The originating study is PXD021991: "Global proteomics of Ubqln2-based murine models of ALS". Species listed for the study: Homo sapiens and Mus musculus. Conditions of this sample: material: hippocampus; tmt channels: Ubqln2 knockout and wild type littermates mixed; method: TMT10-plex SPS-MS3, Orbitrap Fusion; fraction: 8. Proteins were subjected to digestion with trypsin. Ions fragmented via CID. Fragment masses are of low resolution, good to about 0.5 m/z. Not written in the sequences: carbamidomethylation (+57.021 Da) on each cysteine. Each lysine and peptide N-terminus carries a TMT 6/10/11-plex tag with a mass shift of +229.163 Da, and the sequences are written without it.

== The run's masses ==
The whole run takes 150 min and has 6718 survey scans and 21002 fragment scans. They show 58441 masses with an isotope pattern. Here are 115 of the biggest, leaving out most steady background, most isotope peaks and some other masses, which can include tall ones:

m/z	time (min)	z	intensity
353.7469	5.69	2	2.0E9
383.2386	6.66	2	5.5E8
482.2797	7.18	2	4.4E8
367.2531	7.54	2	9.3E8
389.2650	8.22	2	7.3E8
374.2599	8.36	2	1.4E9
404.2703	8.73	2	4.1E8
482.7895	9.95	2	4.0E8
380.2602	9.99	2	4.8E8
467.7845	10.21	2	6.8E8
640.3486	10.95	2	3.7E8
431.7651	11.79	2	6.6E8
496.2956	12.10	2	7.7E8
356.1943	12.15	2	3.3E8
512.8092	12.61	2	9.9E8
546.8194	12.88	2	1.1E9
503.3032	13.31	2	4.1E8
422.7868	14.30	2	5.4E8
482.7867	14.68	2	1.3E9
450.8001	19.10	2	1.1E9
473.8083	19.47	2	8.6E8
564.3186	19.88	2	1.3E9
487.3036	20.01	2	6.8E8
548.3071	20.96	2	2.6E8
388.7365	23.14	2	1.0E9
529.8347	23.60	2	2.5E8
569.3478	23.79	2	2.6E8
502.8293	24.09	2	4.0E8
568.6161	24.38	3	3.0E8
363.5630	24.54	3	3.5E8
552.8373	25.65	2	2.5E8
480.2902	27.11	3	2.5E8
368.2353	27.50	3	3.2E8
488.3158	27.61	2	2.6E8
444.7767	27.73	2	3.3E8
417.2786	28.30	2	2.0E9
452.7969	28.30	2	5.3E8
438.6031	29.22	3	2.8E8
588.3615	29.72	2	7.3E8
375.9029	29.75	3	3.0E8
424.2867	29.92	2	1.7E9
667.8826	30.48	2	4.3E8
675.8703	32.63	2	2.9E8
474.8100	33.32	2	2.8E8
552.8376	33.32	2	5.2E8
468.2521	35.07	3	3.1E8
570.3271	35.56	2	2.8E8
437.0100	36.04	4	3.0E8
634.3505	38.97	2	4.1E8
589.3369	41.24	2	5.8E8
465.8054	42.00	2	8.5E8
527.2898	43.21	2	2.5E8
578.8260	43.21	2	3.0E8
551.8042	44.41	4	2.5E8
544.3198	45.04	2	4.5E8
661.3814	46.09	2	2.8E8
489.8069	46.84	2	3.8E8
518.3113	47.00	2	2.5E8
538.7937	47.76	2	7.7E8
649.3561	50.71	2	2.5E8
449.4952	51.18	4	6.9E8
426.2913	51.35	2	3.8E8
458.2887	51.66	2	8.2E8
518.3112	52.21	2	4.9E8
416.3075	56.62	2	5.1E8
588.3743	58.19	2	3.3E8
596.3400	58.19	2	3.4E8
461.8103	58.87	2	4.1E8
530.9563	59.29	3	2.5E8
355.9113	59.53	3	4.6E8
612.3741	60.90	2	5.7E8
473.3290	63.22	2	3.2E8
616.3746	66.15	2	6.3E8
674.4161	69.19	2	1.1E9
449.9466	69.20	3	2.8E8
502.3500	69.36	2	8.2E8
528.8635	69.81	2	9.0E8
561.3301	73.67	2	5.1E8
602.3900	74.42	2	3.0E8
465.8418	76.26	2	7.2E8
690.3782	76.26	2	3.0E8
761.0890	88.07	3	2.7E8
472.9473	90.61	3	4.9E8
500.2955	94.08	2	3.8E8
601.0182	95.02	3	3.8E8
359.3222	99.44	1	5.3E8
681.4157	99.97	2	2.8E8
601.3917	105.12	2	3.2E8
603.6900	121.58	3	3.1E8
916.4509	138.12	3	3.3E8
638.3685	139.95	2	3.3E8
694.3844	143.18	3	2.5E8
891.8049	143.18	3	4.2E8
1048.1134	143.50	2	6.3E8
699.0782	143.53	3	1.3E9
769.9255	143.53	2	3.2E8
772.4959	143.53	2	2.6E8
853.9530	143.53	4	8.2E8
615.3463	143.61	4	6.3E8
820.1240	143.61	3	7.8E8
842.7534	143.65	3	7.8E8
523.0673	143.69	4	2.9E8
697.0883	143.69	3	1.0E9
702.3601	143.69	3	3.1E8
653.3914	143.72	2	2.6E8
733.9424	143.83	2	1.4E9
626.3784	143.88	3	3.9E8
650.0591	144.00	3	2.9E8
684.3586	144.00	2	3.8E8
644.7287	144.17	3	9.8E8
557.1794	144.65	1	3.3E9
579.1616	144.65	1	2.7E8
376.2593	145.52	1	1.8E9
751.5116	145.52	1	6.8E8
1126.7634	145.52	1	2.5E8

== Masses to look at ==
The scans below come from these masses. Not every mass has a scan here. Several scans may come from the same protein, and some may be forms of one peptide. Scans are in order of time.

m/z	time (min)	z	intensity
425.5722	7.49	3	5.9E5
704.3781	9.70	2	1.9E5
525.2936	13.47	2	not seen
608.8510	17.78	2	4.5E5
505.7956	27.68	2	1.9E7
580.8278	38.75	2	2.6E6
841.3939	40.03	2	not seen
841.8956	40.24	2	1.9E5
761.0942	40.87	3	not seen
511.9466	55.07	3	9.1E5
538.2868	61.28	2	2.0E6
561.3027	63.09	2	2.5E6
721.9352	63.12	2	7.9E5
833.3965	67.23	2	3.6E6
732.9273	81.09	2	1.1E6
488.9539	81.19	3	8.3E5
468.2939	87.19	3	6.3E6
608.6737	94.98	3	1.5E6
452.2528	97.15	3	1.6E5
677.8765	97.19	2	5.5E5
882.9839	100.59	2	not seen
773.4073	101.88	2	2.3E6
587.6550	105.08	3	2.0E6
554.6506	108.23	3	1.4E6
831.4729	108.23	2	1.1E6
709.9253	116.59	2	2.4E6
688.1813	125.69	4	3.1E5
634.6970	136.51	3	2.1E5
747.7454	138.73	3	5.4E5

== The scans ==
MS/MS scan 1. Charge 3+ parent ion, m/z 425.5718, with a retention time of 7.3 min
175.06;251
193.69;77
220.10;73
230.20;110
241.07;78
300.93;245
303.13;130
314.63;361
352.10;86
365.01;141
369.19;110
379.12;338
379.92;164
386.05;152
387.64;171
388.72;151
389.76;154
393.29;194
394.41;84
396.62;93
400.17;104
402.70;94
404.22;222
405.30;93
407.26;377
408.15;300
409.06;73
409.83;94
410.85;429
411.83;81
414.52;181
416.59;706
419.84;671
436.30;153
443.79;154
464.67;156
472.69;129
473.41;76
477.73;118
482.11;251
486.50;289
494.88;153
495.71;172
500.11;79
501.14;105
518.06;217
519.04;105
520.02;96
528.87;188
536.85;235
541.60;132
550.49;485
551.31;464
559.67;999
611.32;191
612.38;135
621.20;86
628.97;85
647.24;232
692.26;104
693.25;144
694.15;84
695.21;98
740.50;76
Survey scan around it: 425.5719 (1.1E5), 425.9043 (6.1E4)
Interpreted peaks:
419.84	prec-H2O 3+
550.49	b7 2+
314.63	b3 2+
379.12	b4 2+
175.06	y1
647.24	y5
404.22	y3
611.32	b3-NH3
436.30	b5 2+ or y7-H2O 2+
303.13	y2
500.11	y4-H2O
740.50	b4-NH3
Peptide: RLEENTQR (confidence 99%)
From: Ribosomal protein S6 kinase alpha-4 (Rps6ka4, Q9Z2B9)

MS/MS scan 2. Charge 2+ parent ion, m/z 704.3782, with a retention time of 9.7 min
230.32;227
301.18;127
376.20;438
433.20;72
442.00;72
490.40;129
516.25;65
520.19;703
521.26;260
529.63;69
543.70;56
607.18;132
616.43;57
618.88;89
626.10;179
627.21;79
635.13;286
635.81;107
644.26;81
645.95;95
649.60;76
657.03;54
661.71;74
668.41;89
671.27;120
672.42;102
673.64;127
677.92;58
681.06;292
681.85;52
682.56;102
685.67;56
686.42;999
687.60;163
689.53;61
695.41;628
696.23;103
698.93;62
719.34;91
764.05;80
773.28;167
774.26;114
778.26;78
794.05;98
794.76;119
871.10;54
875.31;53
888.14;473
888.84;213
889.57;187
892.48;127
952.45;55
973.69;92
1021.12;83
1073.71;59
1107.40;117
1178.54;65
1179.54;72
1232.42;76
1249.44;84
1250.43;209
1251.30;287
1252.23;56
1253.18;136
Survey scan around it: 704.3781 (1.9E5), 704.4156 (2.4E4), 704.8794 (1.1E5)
Interpreted peaks:
520.19	y3
695.41	prec-H2O 2+
888.14	b6
376.20	y1
635.13	y4
521.26	y3 isotope
626.10	b4-H2O
773.28	b5
301.18	b1
892.48	y6
1107.40	y8
644.26	b4
433.20	y2
516.25	b3
875.31	y6-NH3
Peptide: ASQQEDSGK (confidence 99%)
From: V-set and transmembrane domain-containing protein 2-like protein (Vstm2l, Q6PDS0)

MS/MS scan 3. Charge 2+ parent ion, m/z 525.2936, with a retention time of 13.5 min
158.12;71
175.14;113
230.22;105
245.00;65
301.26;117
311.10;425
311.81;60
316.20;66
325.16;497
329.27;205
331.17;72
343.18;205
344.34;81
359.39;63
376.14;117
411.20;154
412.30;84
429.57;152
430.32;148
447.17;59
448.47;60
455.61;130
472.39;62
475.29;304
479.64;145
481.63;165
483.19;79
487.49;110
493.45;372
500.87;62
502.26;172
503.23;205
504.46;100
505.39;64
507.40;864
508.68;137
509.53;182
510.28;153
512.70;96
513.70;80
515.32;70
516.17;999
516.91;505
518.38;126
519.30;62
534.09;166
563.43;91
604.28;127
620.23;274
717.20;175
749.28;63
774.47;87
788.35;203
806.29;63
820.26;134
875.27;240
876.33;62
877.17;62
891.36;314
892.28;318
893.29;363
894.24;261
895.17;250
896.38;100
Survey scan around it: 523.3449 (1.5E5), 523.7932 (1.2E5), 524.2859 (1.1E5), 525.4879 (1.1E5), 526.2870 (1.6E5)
Interpreted peaks:
516.17	prec-H2O 2+
311.10	y6 2+
620.23	y6
875.27	b7
788.35	b6
717.20	b5
430.32	b2
604.28	b4
175.14	y1
515.32	y5-H2O
245.00	y2-NH3
749.28	y7
876.33	b7 isotope
Peptide: AESSLASR (confidence 98%)
From: Coiled-coil domain-containing protein 141 (Ccdc141, E9Q8Q6)

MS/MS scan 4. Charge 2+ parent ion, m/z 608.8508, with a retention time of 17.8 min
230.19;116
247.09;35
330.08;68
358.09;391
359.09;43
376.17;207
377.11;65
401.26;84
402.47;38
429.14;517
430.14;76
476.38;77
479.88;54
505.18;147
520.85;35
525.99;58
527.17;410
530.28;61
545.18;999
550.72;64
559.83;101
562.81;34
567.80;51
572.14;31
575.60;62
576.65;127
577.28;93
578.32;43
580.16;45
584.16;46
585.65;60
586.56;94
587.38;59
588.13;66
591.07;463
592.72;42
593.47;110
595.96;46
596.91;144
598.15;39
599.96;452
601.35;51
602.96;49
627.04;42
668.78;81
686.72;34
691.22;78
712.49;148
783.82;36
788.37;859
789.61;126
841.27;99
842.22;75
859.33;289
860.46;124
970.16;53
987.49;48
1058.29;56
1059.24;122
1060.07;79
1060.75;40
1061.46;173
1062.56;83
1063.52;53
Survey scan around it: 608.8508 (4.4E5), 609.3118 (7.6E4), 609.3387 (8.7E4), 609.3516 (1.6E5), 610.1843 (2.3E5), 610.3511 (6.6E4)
Interpreted peaks:
788.37	y5
429.14	b2
599.96	prec-H2O 2+
358.09	b1
859.33	y6
376.17	y1
505.18	y2
860.46	y6 isotope
841.27	b6
401.26	a2
691.22	y4
330.08	a1
377.11	y1 isotope
Peptide: QAPGEEK (confidence 85%); else something else (confidence 15%)
From: Bromodomain-containing protein 7 (Brd7, O88665)

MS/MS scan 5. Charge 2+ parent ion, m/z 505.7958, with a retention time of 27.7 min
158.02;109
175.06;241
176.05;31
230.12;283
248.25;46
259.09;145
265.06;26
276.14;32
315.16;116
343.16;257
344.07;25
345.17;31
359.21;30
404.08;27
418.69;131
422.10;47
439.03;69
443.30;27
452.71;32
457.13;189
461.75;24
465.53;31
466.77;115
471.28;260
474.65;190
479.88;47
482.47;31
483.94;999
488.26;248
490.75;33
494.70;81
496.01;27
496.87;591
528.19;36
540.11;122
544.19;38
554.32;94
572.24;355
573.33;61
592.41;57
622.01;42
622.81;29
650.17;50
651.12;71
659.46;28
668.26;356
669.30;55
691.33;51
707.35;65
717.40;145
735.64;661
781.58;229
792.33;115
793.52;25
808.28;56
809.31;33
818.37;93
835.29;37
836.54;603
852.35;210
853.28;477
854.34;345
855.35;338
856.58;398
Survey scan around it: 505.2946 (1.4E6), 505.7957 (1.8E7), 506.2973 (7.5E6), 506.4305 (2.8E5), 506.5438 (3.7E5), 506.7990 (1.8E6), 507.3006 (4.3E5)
Interpreted peaks: no assignments
Peptide: unidentified

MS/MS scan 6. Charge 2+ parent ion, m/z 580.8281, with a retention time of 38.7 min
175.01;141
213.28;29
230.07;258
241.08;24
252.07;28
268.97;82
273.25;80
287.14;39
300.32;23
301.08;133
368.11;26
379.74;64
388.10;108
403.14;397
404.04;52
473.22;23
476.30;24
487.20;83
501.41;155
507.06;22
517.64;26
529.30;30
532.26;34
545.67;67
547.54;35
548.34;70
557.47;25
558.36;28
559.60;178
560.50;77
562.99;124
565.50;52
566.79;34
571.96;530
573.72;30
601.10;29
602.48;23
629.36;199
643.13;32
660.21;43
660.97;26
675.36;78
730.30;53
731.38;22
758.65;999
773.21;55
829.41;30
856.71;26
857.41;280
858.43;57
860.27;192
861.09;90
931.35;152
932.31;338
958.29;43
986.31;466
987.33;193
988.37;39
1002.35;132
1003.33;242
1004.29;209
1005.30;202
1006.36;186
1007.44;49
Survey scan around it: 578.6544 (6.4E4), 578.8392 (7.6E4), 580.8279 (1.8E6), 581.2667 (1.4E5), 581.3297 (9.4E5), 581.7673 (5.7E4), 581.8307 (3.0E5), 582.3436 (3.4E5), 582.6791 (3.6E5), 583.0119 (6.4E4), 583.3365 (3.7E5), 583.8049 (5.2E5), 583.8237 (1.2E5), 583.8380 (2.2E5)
Interpreted peaks:
571.96	prec-H2O 2+
986.31	b7
403.14	y3
857.41	b6
629.36	b4
987.33	b7 isotope
860.27	y7
501.41	b3
175.01	y1
301.08	b1
388.10	b2
861.09	y7 isotope
273.25	a1
858.43	b6 isotope
773.21	y6
730.30	a5
404.04	y3 isotope
660.21	y5
287.14	y2-NH3
532.26	y4
643.13	y5-NH3
829.41	a6
473.22	a3
Peptide: ASLQEVER (confidence 99%)
From: Rootletin (Crocc, Q8CJ40)

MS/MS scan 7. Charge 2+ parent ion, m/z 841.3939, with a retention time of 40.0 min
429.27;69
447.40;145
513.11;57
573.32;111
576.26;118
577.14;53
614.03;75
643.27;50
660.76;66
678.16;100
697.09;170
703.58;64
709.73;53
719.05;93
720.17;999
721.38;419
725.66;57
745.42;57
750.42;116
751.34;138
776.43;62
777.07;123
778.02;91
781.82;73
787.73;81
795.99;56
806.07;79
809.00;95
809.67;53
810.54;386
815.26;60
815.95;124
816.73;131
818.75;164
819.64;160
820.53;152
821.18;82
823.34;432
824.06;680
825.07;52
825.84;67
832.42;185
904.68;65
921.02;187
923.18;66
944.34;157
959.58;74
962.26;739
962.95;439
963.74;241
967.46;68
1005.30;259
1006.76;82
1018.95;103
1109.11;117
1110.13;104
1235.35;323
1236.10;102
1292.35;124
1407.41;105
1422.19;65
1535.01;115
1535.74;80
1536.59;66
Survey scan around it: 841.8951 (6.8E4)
Interpreted peaks:
720.17	b4
962.26	y9
1235.35	b9
1005.30	b7
832.42	prec-H2O 2+
1292.35	b10
576.26	y5
1109.11	y10
573.32	b3
1407.41	b11
1110.13	y10 isotope
1535.74	b12
1536.59	b12 isotope
577.14	y5 isotope
Peptide: TELM[Oxidation]PSTTEGDQQ (confidence 99%)
From: CKLF-like MARVEL transmembrane domain-containing protein 5 (Cmtm5, Q9D6G9)

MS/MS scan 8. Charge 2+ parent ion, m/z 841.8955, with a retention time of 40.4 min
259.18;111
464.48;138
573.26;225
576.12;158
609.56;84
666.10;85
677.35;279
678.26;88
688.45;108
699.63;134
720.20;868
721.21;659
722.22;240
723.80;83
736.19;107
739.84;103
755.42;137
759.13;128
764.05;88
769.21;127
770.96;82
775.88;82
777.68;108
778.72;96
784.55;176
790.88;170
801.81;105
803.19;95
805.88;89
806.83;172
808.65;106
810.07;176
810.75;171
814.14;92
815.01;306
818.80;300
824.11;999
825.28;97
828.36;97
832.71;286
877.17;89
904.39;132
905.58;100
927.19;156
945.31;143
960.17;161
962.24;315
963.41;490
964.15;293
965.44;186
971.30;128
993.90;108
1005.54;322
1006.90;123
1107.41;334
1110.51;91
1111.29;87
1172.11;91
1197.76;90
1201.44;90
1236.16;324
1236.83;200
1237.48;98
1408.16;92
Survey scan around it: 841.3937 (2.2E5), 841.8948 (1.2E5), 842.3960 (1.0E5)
Interpreted peaks:
720.20	b4
1005.54	b7
962.24	y9
677.35	y6
573.26	b3
576.12	y5
945.31	y9-NH3
904.39	b6
678.26	y6 isotope
Peptide: TELM[Oxidation]PSTTEGDQQ at M+1 (confidence 45%); else something else (confidence 55%)
From: CKLF-like MARVEL transmembrane domain-containing protein 5 (Cmtm5, Q9D6G9), if the peptide is right

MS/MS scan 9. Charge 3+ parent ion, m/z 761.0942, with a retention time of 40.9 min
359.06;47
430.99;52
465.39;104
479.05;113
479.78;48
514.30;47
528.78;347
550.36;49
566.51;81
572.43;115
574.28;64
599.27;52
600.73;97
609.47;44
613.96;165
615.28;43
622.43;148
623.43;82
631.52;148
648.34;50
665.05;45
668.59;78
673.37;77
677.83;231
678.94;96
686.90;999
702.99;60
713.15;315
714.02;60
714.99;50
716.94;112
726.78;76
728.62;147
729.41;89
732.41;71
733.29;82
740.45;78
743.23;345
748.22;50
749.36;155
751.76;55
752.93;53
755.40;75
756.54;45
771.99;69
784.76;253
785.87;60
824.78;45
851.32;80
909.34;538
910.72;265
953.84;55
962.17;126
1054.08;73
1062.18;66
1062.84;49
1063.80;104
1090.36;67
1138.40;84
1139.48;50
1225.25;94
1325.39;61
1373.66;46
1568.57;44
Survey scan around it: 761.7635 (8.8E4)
Interpreted peaks:
686.90	b8 2+
909.34	y8
528.78	b5 2+
713.15	y6
784.76	b10 2+
677.83	b8-H2O 2+
962.17	b13 2+
572.43	b6 2+
479.05	b4 2+
1225.25	y11
1138.40	y10
1054.08	b15 2+
714.02	y6 isotope
1139.48	y10 isotope
359.06	y3
1568.57	b10
Peptide: KQNQVSTQPVPQEPSR (confidence 99%)
From: Catenin delta-2 (Ctnnd2, O35927)

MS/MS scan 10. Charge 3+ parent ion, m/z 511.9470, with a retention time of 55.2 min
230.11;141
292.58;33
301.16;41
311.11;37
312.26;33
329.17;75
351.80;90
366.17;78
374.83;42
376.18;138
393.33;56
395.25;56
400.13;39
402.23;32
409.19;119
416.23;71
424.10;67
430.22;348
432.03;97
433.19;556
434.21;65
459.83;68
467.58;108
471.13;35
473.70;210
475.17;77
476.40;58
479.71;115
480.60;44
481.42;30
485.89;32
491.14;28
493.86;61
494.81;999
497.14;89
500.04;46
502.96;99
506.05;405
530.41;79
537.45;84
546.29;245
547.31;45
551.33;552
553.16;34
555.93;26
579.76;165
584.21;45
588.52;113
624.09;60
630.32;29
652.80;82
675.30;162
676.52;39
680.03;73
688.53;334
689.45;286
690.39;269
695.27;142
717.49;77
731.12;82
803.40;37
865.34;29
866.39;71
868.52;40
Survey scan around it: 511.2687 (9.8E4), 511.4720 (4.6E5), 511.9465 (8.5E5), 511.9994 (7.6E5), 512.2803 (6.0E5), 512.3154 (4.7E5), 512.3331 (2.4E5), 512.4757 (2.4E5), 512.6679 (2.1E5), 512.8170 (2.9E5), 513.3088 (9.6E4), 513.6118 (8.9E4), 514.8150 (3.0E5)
Interpreted peaks:
494.81	b6 2+
433.19	y2
551.33	b7 2+
506.05	prec-H2O 3+
430.22	b5 2+
546.29	y3
579.76	b8 2+
675.30	y4
376.18	y1
731.12	b4
366.17	b4 2+
416.23	y2-NH3
424.10	b2
434.21	y2 isotope
584.21	b3
547.31	y3 isotope
803.40	y5
292.58	b3 2+
402.23	y5 2+
Peptide: GHCFQELGK (confidence 99%)
From: Cytochrome P450 4X1 (Cyp4x1, Q6A152)

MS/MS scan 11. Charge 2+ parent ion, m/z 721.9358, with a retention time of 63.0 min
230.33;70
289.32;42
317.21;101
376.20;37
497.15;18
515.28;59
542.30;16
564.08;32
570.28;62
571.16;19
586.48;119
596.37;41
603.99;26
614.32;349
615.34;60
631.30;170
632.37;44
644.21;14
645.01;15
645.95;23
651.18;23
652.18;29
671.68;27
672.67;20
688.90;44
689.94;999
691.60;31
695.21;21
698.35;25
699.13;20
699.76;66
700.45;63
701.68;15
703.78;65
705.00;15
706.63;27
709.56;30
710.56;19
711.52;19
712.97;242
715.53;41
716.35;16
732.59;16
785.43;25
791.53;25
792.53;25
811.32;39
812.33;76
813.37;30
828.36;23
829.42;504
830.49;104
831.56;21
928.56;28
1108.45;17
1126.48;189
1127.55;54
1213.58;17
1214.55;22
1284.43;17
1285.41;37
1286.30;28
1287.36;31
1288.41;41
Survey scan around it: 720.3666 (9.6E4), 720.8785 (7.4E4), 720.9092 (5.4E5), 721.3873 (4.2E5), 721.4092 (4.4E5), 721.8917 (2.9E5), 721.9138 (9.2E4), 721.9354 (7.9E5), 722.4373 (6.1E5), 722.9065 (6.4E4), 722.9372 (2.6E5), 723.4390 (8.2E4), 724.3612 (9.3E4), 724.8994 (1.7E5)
Interpreted peaks:
829.42	y6
614.32	b4
712.97	prec-H2O 2+
1126.48	y9
631.30	y4
586.48	a4
830.49	y6 isotope
317.21	b1
615.34	b4 isotope
515.28	b3
1127.55	y9 isotope
632.37	y4 isotope
596.37	b4-H2O
811.32	y6-H2O
376.20	y1
928.56	y7
Peptide: SPTVPTPGTK (confidence 99%)
From: Calmodulin-regulated spectrin-associated protein 1 (Camsap1, A2AHC3)

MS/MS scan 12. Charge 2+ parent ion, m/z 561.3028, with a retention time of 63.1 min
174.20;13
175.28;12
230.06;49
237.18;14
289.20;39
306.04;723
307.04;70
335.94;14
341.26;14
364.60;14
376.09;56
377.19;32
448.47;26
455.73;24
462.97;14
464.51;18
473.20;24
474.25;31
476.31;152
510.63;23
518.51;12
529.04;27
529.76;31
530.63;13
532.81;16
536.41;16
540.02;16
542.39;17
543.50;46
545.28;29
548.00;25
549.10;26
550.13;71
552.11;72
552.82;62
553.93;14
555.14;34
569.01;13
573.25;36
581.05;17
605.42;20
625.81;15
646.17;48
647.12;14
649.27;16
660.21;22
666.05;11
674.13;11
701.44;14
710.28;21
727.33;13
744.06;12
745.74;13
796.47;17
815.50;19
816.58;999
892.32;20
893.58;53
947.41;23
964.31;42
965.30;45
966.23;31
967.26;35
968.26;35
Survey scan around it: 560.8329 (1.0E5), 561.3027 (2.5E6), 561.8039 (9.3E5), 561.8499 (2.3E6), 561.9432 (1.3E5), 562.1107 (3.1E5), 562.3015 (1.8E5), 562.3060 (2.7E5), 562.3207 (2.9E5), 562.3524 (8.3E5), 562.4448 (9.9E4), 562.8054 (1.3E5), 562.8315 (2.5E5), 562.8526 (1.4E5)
Interpreted peaks:
816.58	b5
306.04	y2
476.31	b2
646.17	y5
289.20	y2-NH3
573.25	b3
555.14	b3-H2O
545.28	a3
549.10	y4
947.41	b6
647.12	y5 isotope
Peptide: FVPQDMR (confidence 98%)
From: Dedicator of cytokinesis protein 4 (Dock4, P59764)

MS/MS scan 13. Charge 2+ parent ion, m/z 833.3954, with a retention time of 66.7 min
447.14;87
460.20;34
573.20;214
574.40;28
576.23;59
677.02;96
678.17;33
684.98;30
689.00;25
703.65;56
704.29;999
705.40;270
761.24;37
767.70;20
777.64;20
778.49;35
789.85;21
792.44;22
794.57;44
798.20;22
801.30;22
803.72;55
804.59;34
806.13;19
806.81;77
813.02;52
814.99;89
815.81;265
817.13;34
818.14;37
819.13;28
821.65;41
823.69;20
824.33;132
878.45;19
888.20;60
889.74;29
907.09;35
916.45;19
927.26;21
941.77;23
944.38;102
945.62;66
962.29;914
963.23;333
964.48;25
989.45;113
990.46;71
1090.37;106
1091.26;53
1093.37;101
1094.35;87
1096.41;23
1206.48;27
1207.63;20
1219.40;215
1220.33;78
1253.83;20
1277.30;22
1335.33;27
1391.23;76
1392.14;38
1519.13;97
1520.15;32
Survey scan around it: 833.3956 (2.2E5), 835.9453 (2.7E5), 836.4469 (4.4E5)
Relative to scan 7, this peptide measures about 16.00 Da lighter. The peaks in common include scan 7's b3, y5 and y9. Moved by the same mass: scan 7's b4 to 704.29, b7 to 989.45, b9 to 1219.40, y10 to 1093.37.
Interpreted peaks:
704.29	b4
962.29	y9
963.23	y9 isotope
705.40	b4 isotope
1219.40	b9
573.20	b3
824.33	prec-H2O 2+
989.45	b7
1090.37	b8
944.38	y9-H2O
1093.37	y10
677.02	y6
447.14	y4
1094.35	y10 isotope
1220.33	b9 isotope
990.46	b7 isotope
888.20	b6
576.23	y5
1091.26	b8 isotope
761.24	y7-NH3
460.20	b2
678.17	y6 isotope
1206.48	y11
1335.33	y12
801.30	b5
1207.63	y11 isotope
Peptide: TELMPSTTEGDQQ (confidence 99%)
From: CKLF-like MARVEL transmembrane domain-containing protein 5 (Cmtm5, Q9D6G9)

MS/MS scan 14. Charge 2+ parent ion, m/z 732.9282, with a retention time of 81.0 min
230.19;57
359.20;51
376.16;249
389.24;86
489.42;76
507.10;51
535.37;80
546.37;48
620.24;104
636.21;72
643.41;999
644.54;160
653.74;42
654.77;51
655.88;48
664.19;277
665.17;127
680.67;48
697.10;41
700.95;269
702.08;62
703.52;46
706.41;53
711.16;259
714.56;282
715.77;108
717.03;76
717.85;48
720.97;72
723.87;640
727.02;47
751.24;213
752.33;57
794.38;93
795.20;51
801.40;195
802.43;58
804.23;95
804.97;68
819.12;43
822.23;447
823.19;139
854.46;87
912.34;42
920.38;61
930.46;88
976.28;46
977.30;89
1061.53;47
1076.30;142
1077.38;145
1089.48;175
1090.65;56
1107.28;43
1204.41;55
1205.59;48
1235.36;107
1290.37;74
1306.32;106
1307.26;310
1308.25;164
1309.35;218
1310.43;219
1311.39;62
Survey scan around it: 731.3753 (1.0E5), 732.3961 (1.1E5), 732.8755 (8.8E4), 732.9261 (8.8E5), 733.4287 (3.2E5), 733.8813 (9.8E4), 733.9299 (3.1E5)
Interpreted peaks:
643.41	y4
723.87	prec-H2O 2+
822.23	b6
714.56	y5
664.19	b4
376.16	y1
751.24	b5
801.40	y6
1089.48	b9
644.54	y4 isotope
1077.38	y8
823.19	b6 isotope
665.17	b4 isotope
804.23	b6-H2O
794.38	a6
930.46	y7
535.37	b3
489.42	y2
636.21	a4
802.43	y6 isotope
752.33	b5 isotope
1090.65	b9 isotope
359.20	y1-NH3
507.10	a3
546.37	y3
1061.53	a9
976.28	b8
912.34	y7-H2O
Peptide: GTFESAPGIK (confidence 99%)
From: G-protein coupled receptor-associated sorting protein 1 (Gprasp1, Q5U4C1)

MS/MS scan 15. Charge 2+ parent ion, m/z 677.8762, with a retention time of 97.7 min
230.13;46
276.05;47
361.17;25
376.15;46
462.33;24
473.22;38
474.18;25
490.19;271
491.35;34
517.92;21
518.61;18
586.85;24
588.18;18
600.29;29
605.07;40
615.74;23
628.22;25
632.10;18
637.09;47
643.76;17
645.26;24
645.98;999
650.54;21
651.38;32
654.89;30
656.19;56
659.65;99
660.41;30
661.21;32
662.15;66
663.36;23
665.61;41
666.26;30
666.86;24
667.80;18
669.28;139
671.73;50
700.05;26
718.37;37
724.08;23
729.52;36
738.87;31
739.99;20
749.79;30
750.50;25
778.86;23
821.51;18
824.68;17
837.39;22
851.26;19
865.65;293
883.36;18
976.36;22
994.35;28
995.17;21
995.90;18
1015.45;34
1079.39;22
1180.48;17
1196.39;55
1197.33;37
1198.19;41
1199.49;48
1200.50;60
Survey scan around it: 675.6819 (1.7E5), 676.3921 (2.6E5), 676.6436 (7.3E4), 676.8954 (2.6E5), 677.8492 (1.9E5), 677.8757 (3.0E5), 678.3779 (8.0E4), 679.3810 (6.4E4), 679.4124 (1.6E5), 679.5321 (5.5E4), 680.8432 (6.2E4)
Interpreted peaks:
865.65	y5
490.19	b2 or y2
637.09	b3
376.15	y1
605.07	y3
718.37	y4
994.35	y6
361.17	b1
750.50	b4
837.39	a5
976.36	y6-H2O
995.17	y6 isotope
Peptide: MEFIDNK (confidence 98%)
From: Serum response factor (Srf, Q9JM73)

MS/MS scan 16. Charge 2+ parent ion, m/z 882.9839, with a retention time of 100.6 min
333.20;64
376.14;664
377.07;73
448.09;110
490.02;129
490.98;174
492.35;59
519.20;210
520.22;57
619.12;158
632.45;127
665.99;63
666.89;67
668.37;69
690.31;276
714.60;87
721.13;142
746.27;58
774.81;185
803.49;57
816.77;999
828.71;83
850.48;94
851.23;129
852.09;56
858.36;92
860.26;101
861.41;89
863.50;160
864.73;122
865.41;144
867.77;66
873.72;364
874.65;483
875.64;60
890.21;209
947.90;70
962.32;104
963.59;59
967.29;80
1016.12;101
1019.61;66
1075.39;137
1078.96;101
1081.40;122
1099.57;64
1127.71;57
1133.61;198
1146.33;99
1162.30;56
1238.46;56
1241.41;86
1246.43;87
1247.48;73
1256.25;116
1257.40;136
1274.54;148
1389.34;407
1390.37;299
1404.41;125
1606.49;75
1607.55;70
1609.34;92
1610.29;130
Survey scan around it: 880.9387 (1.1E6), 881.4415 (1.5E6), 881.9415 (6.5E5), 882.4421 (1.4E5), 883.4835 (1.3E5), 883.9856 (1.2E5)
Interpreted peaks:
376.14	y1
874.65	prec-NH3 2+
1389.34	b11
873.72	prec-H2O 2+
1390.37	b11 isotope
690.31	y4
519.20	b3
890.21	y6
1133.61	y8
490.98	y2 or a3
619.12	y3
1274.54	b10
1075.39	b8
1257.40	b10-NH3
632.45	b4
1404.41	y11
448.09	b2
962.32	b7
1146.33	b9
858.36	b6-NH3
1246.43	y9
1247.48	y9 isotope
377.07	y1 isotope
1019.61	y7
333.20	a1
746.27	b5
520.22	b3 isotope
803.49	y5
Peptide: MSALNESLAQDK (confidence 99%)
From: Rootletin (Crocc, Q8CJ40)

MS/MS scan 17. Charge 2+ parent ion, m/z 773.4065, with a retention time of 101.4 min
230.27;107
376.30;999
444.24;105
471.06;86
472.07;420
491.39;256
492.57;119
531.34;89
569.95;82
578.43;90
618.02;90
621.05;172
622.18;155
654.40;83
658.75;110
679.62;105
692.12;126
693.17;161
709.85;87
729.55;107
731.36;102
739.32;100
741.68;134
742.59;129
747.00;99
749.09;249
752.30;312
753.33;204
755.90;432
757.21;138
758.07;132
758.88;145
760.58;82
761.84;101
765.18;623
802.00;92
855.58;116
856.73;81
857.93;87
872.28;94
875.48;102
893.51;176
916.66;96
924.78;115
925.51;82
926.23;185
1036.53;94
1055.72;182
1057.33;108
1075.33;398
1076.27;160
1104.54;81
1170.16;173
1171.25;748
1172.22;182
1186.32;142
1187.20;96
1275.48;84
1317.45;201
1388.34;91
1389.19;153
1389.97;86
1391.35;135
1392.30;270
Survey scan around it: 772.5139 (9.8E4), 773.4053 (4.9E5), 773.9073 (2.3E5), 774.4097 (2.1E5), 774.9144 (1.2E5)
Interpreted peaks:
376.30	y1
491.39	y2
1055.72	b7
1036.53	y7-H2O
654.40	y3
925.51	y6
Peptide: MMEASLYDK (confidence 98%)
From: Dedicator of cytokinesis protein 4 (Dock4, P59764)

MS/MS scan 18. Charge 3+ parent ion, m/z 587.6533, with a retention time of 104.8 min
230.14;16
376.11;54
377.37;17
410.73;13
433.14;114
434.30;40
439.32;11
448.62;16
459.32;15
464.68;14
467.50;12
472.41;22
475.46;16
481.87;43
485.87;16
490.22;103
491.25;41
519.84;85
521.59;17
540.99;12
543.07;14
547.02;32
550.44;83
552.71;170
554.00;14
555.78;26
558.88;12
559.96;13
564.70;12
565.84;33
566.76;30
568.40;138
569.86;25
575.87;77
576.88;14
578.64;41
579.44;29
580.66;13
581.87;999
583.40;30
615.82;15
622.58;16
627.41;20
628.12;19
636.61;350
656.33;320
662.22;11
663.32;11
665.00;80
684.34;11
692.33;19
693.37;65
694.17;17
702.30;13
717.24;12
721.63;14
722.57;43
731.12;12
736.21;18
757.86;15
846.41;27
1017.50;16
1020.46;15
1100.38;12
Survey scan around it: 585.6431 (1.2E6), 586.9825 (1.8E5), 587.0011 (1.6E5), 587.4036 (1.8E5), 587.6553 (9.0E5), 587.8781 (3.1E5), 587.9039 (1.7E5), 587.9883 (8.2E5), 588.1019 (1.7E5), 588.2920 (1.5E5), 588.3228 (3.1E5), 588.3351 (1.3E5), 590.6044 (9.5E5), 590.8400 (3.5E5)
Interpreted peaks: no assignments
Peptide: unidentified

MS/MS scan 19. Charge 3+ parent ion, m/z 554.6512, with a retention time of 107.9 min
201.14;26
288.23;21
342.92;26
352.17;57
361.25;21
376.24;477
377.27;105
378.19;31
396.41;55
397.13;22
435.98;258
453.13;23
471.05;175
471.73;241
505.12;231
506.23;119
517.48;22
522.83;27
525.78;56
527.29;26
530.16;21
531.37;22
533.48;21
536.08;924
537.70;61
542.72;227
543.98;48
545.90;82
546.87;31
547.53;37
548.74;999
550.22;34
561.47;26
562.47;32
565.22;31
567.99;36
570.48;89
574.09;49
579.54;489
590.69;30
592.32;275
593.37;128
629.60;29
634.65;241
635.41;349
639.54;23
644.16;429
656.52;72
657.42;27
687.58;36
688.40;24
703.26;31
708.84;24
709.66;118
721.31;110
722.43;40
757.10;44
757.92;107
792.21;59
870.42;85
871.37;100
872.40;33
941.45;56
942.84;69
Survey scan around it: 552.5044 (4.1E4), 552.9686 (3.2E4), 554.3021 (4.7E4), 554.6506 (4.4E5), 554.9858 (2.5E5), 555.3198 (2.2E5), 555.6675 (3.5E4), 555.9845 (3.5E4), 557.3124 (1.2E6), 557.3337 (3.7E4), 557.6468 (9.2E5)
Interpreted peaks:
548.74	prec-H2O 3+
536.08	b8 2+
579.54	b9 2+
376.24	y1
644.16	b10 2+ or b4
592.32	y3
435.98	b6 2+
471.73	b7 2+
505.12	y2
593.37	y3 isotope
721.31	y4
377.27	y1 isotope
570.48	b9-H2O 2+
870.42	b6
941.45	b7
722.43	y4 isotope
703.26	y4-H2O
Peptide: DEGLLLAESEK (confidence 99%)
From: Rootletin (Crocc, Q8CJ40)

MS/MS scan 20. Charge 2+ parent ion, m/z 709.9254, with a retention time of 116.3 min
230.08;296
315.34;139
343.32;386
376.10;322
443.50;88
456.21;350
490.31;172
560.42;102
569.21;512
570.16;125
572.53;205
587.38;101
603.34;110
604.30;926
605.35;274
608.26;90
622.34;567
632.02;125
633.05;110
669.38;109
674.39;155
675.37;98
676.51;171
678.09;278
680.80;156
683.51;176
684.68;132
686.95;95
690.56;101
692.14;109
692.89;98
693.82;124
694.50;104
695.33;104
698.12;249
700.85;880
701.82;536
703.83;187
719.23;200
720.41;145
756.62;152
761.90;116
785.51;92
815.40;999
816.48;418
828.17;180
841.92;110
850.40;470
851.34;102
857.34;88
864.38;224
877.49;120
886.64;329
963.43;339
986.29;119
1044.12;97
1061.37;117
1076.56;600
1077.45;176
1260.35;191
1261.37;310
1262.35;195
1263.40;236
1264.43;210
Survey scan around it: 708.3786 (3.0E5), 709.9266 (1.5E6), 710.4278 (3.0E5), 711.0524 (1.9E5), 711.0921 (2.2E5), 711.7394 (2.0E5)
Interpreted peaks:
815.40	b5
604.30	y3
700.85	prec-H2O 2+
1076.56	y7
569.21	b3
850.40	y5
816.48	b5 isotope
343.32	b1
456.21	b2
963.43	y6
376.10	y1
605.35	y3 isotope
719.23	y4
1077.45	y7 isotope
490.31	y2
315.34	a1
570.16	b3 isotope
851.34	y5 isotope
Peptide: ILLMDNNK (confidence 99%)
From: Leucine-rich repeat transmembrane neuronal protein 2 (Lrrtm2, Q8BGA3)

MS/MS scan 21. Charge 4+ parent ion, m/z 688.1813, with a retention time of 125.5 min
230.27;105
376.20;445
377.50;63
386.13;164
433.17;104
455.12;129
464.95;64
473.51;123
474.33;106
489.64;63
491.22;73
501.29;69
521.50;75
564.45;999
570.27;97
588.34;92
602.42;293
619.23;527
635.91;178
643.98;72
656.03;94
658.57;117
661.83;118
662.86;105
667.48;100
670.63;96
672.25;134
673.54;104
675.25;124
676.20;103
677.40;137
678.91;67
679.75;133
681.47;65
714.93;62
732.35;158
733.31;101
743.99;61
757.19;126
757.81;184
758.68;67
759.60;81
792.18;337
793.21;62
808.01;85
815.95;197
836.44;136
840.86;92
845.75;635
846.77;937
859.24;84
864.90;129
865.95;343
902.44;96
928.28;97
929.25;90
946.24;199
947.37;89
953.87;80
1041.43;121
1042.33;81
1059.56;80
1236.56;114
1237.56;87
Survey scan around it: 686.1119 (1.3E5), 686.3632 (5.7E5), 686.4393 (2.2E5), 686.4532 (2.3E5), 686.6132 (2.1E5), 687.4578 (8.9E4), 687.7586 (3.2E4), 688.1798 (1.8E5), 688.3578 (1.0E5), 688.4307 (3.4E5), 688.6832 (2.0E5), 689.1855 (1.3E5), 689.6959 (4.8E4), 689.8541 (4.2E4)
Interpreted peaks:
564.45	y9 3+
845.75	y9 2+ or b13-H2O 2+
619.23	y7 2+
376.20	y1
792.18	b17 3+
757.81	b11 2+
635.91	y11 3+
732.35	b6
675.25	b5
1236.56	y7
673.54	y12 3+
902.44	y10 2+
588.34	y3 or b4
1237.56	y7 isotope
808.01	y17 3+
1059.56	b9
491.22	y2
501.29	b3
Peptide: VTASSGITIPKPPKPPDK (confidence 99%)
From: SWI/SNF-related matrix-associated actin-dependent regulator of chromatin subfamily E member 1 (Smarce1, O54941)

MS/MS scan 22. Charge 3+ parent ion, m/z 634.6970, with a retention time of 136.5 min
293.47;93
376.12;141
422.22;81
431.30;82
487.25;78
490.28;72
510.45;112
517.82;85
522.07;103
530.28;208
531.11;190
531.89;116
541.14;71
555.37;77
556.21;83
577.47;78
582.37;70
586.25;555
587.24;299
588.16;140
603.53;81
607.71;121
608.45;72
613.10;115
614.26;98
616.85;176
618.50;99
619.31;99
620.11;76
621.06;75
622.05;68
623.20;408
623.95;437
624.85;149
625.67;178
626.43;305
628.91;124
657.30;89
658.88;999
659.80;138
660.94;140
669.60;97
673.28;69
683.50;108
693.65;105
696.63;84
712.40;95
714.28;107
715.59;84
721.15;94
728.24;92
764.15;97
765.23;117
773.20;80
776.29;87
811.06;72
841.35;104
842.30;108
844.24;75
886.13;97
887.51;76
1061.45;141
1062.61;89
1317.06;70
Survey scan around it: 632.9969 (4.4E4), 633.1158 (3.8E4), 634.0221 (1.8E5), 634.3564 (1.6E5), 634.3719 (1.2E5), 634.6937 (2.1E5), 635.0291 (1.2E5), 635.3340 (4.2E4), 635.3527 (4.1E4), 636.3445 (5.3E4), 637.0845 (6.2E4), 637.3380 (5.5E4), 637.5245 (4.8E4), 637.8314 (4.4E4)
Interpreted peaks:
658.88	b10 2+
586.25	y3
623.20	b9 2+
376.12	y1
628.91	prec-H2O 3+
842.30	y6
714.28	y5
657.30	y4
422.22	y6 2+
773.20	b4
487.25	b6 2+
Peptide: EWEVLSSQGAPLK (confidence 90%)
From: Coiled-coil domain-containing protein 141 (Ccdc141, E9Q8Q6)

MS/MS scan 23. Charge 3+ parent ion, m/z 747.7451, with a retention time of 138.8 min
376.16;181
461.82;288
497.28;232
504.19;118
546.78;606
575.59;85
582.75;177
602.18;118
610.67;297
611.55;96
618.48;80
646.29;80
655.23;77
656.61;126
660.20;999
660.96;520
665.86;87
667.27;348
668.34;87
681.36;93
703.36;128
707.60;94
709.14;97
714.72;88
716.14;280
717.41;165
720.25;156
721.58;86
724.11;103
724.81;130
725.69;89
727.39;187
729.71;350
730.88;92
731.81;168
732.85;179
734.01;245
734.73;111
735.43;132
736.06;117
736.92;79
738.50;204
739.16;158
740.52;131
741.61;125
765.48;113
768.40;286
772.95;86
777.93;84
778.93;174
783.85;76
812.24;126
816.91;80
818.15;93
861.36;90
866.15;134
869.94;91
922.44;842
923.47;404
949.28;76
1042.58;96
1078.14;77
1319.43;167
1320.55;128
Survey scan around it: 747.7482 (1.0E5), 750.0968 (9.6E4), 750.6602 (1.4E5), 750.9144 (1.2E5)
Interpreted peaks:
660.20	b10 2+
922.44	y6
546.78	b8 2+
923.47	y6 isotope
667.27	y3
610.67	b9 2+
461.82	y6 2+
376.16	y1
778.93	b13-H2O 2+
739.16	y11 2+
504.19	y2
668.34	y3 isotope
Peptide: ASTFEEVVQVPSAYQK (confidence 90%)
From: Src substrate cortactin (Cttn, Q60598)

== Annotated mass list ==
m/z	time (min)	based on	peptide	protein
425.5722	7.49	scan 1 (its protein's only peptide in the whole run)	RLEENTQR	Rps6ka4 (rests on one peptide)
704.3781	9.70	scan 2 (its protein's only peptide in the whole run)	ASQQEDSGK	Vstm2l (rests on one peptide)
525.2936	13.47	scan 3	AESSLASR	Ccdc141
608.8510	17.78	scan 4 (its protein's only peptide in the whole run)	QAPGEEK	Brd7 (rests on one peptide)
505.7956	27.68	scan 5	unknown	-
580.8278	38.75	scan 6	ASLQEVER	Crocc
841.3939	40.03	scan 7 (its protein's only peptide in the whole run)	TELM[Oxidation]PSTTEGDQQ	Cmtm5 (rests on one peptide)
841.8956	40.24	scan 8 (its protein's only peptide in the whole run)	TELM[Oxidation]PSTTEGDQQ at M+1 (only a guess)	Cmtm5, if the peptide is right (rests on one peptide)
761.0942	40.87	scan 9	KQNQVSTQPVPQEPSR	Ctnnd2
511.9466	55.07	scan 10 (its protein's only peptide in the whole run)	GHCFQELGK	Cyp4x1 (rests on one peptide)
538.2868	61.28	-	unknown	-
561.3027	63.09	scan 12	FVPQDMR	Dock4
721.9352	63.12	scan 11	SPTVPTPGTK	Camsap1
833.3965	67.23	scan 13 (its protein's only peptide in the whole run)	TELMPSTTEGDQQ	Cmtm5 (rests on one peptide)
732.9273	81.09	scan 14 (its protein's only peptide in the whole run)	GTFESAPGIK	Gprasp1 (rests on one peptide)
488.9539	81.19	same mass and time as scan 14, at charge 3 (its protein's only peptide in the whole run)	GTFESAPGIK	Gprasp1 (rests on one peptide)
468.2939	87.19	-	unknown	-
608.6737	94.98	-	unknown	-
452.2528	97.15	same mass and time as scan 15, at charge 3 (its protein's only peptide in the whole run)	MEFIDNK	Srf (rests on one peptide)
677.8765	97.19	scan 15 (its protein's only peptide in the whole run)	MEFIDNK	Srf (rests on one peptide)
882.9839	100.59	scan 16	MSALNESLAQDK	Crocc
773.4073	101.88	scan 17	MMEASLYDK	Dock4
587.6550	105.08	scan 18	unknown	-
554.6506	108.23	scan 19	DEGLLLAESEK	Crocc
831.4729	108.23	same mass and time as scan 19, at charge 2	DEGLLLAESEK	Crocc
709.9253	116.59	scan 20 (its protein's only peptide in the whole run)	ILLMDNNK	Lrrtm2 (rests on one peptide)
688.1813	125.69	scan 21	VTASSGITIPKPPKPPDK	Smarce1
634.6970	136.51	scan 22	EWEVLSSQGAPLK	Ccdc141
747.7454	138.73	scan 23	ASTFEEVVQVPSAYQK	Cttn

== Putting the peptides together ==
- Scans 3 and 22: 2 peptides of Coiled-coil domain-containing protein 141 (Ccdc141, E9Q8Q6). These scans cover residues 747-759 and 1298-1305 of its 1531 residues.
- Scans 6, 16 and 19: 3 peptides of Rootletin (Crocc, Q8CJ40). These scans cover residues 742-753, 1051-1061 and 1267-1274 of its 2009 residues.
- Scans 12 and 17: 2 peptides of Dedicator of cytokinesis protein 4 (Dock4, P59764). These scans cover residues 1306-1314 and 1573-1579 of its 1978 residues.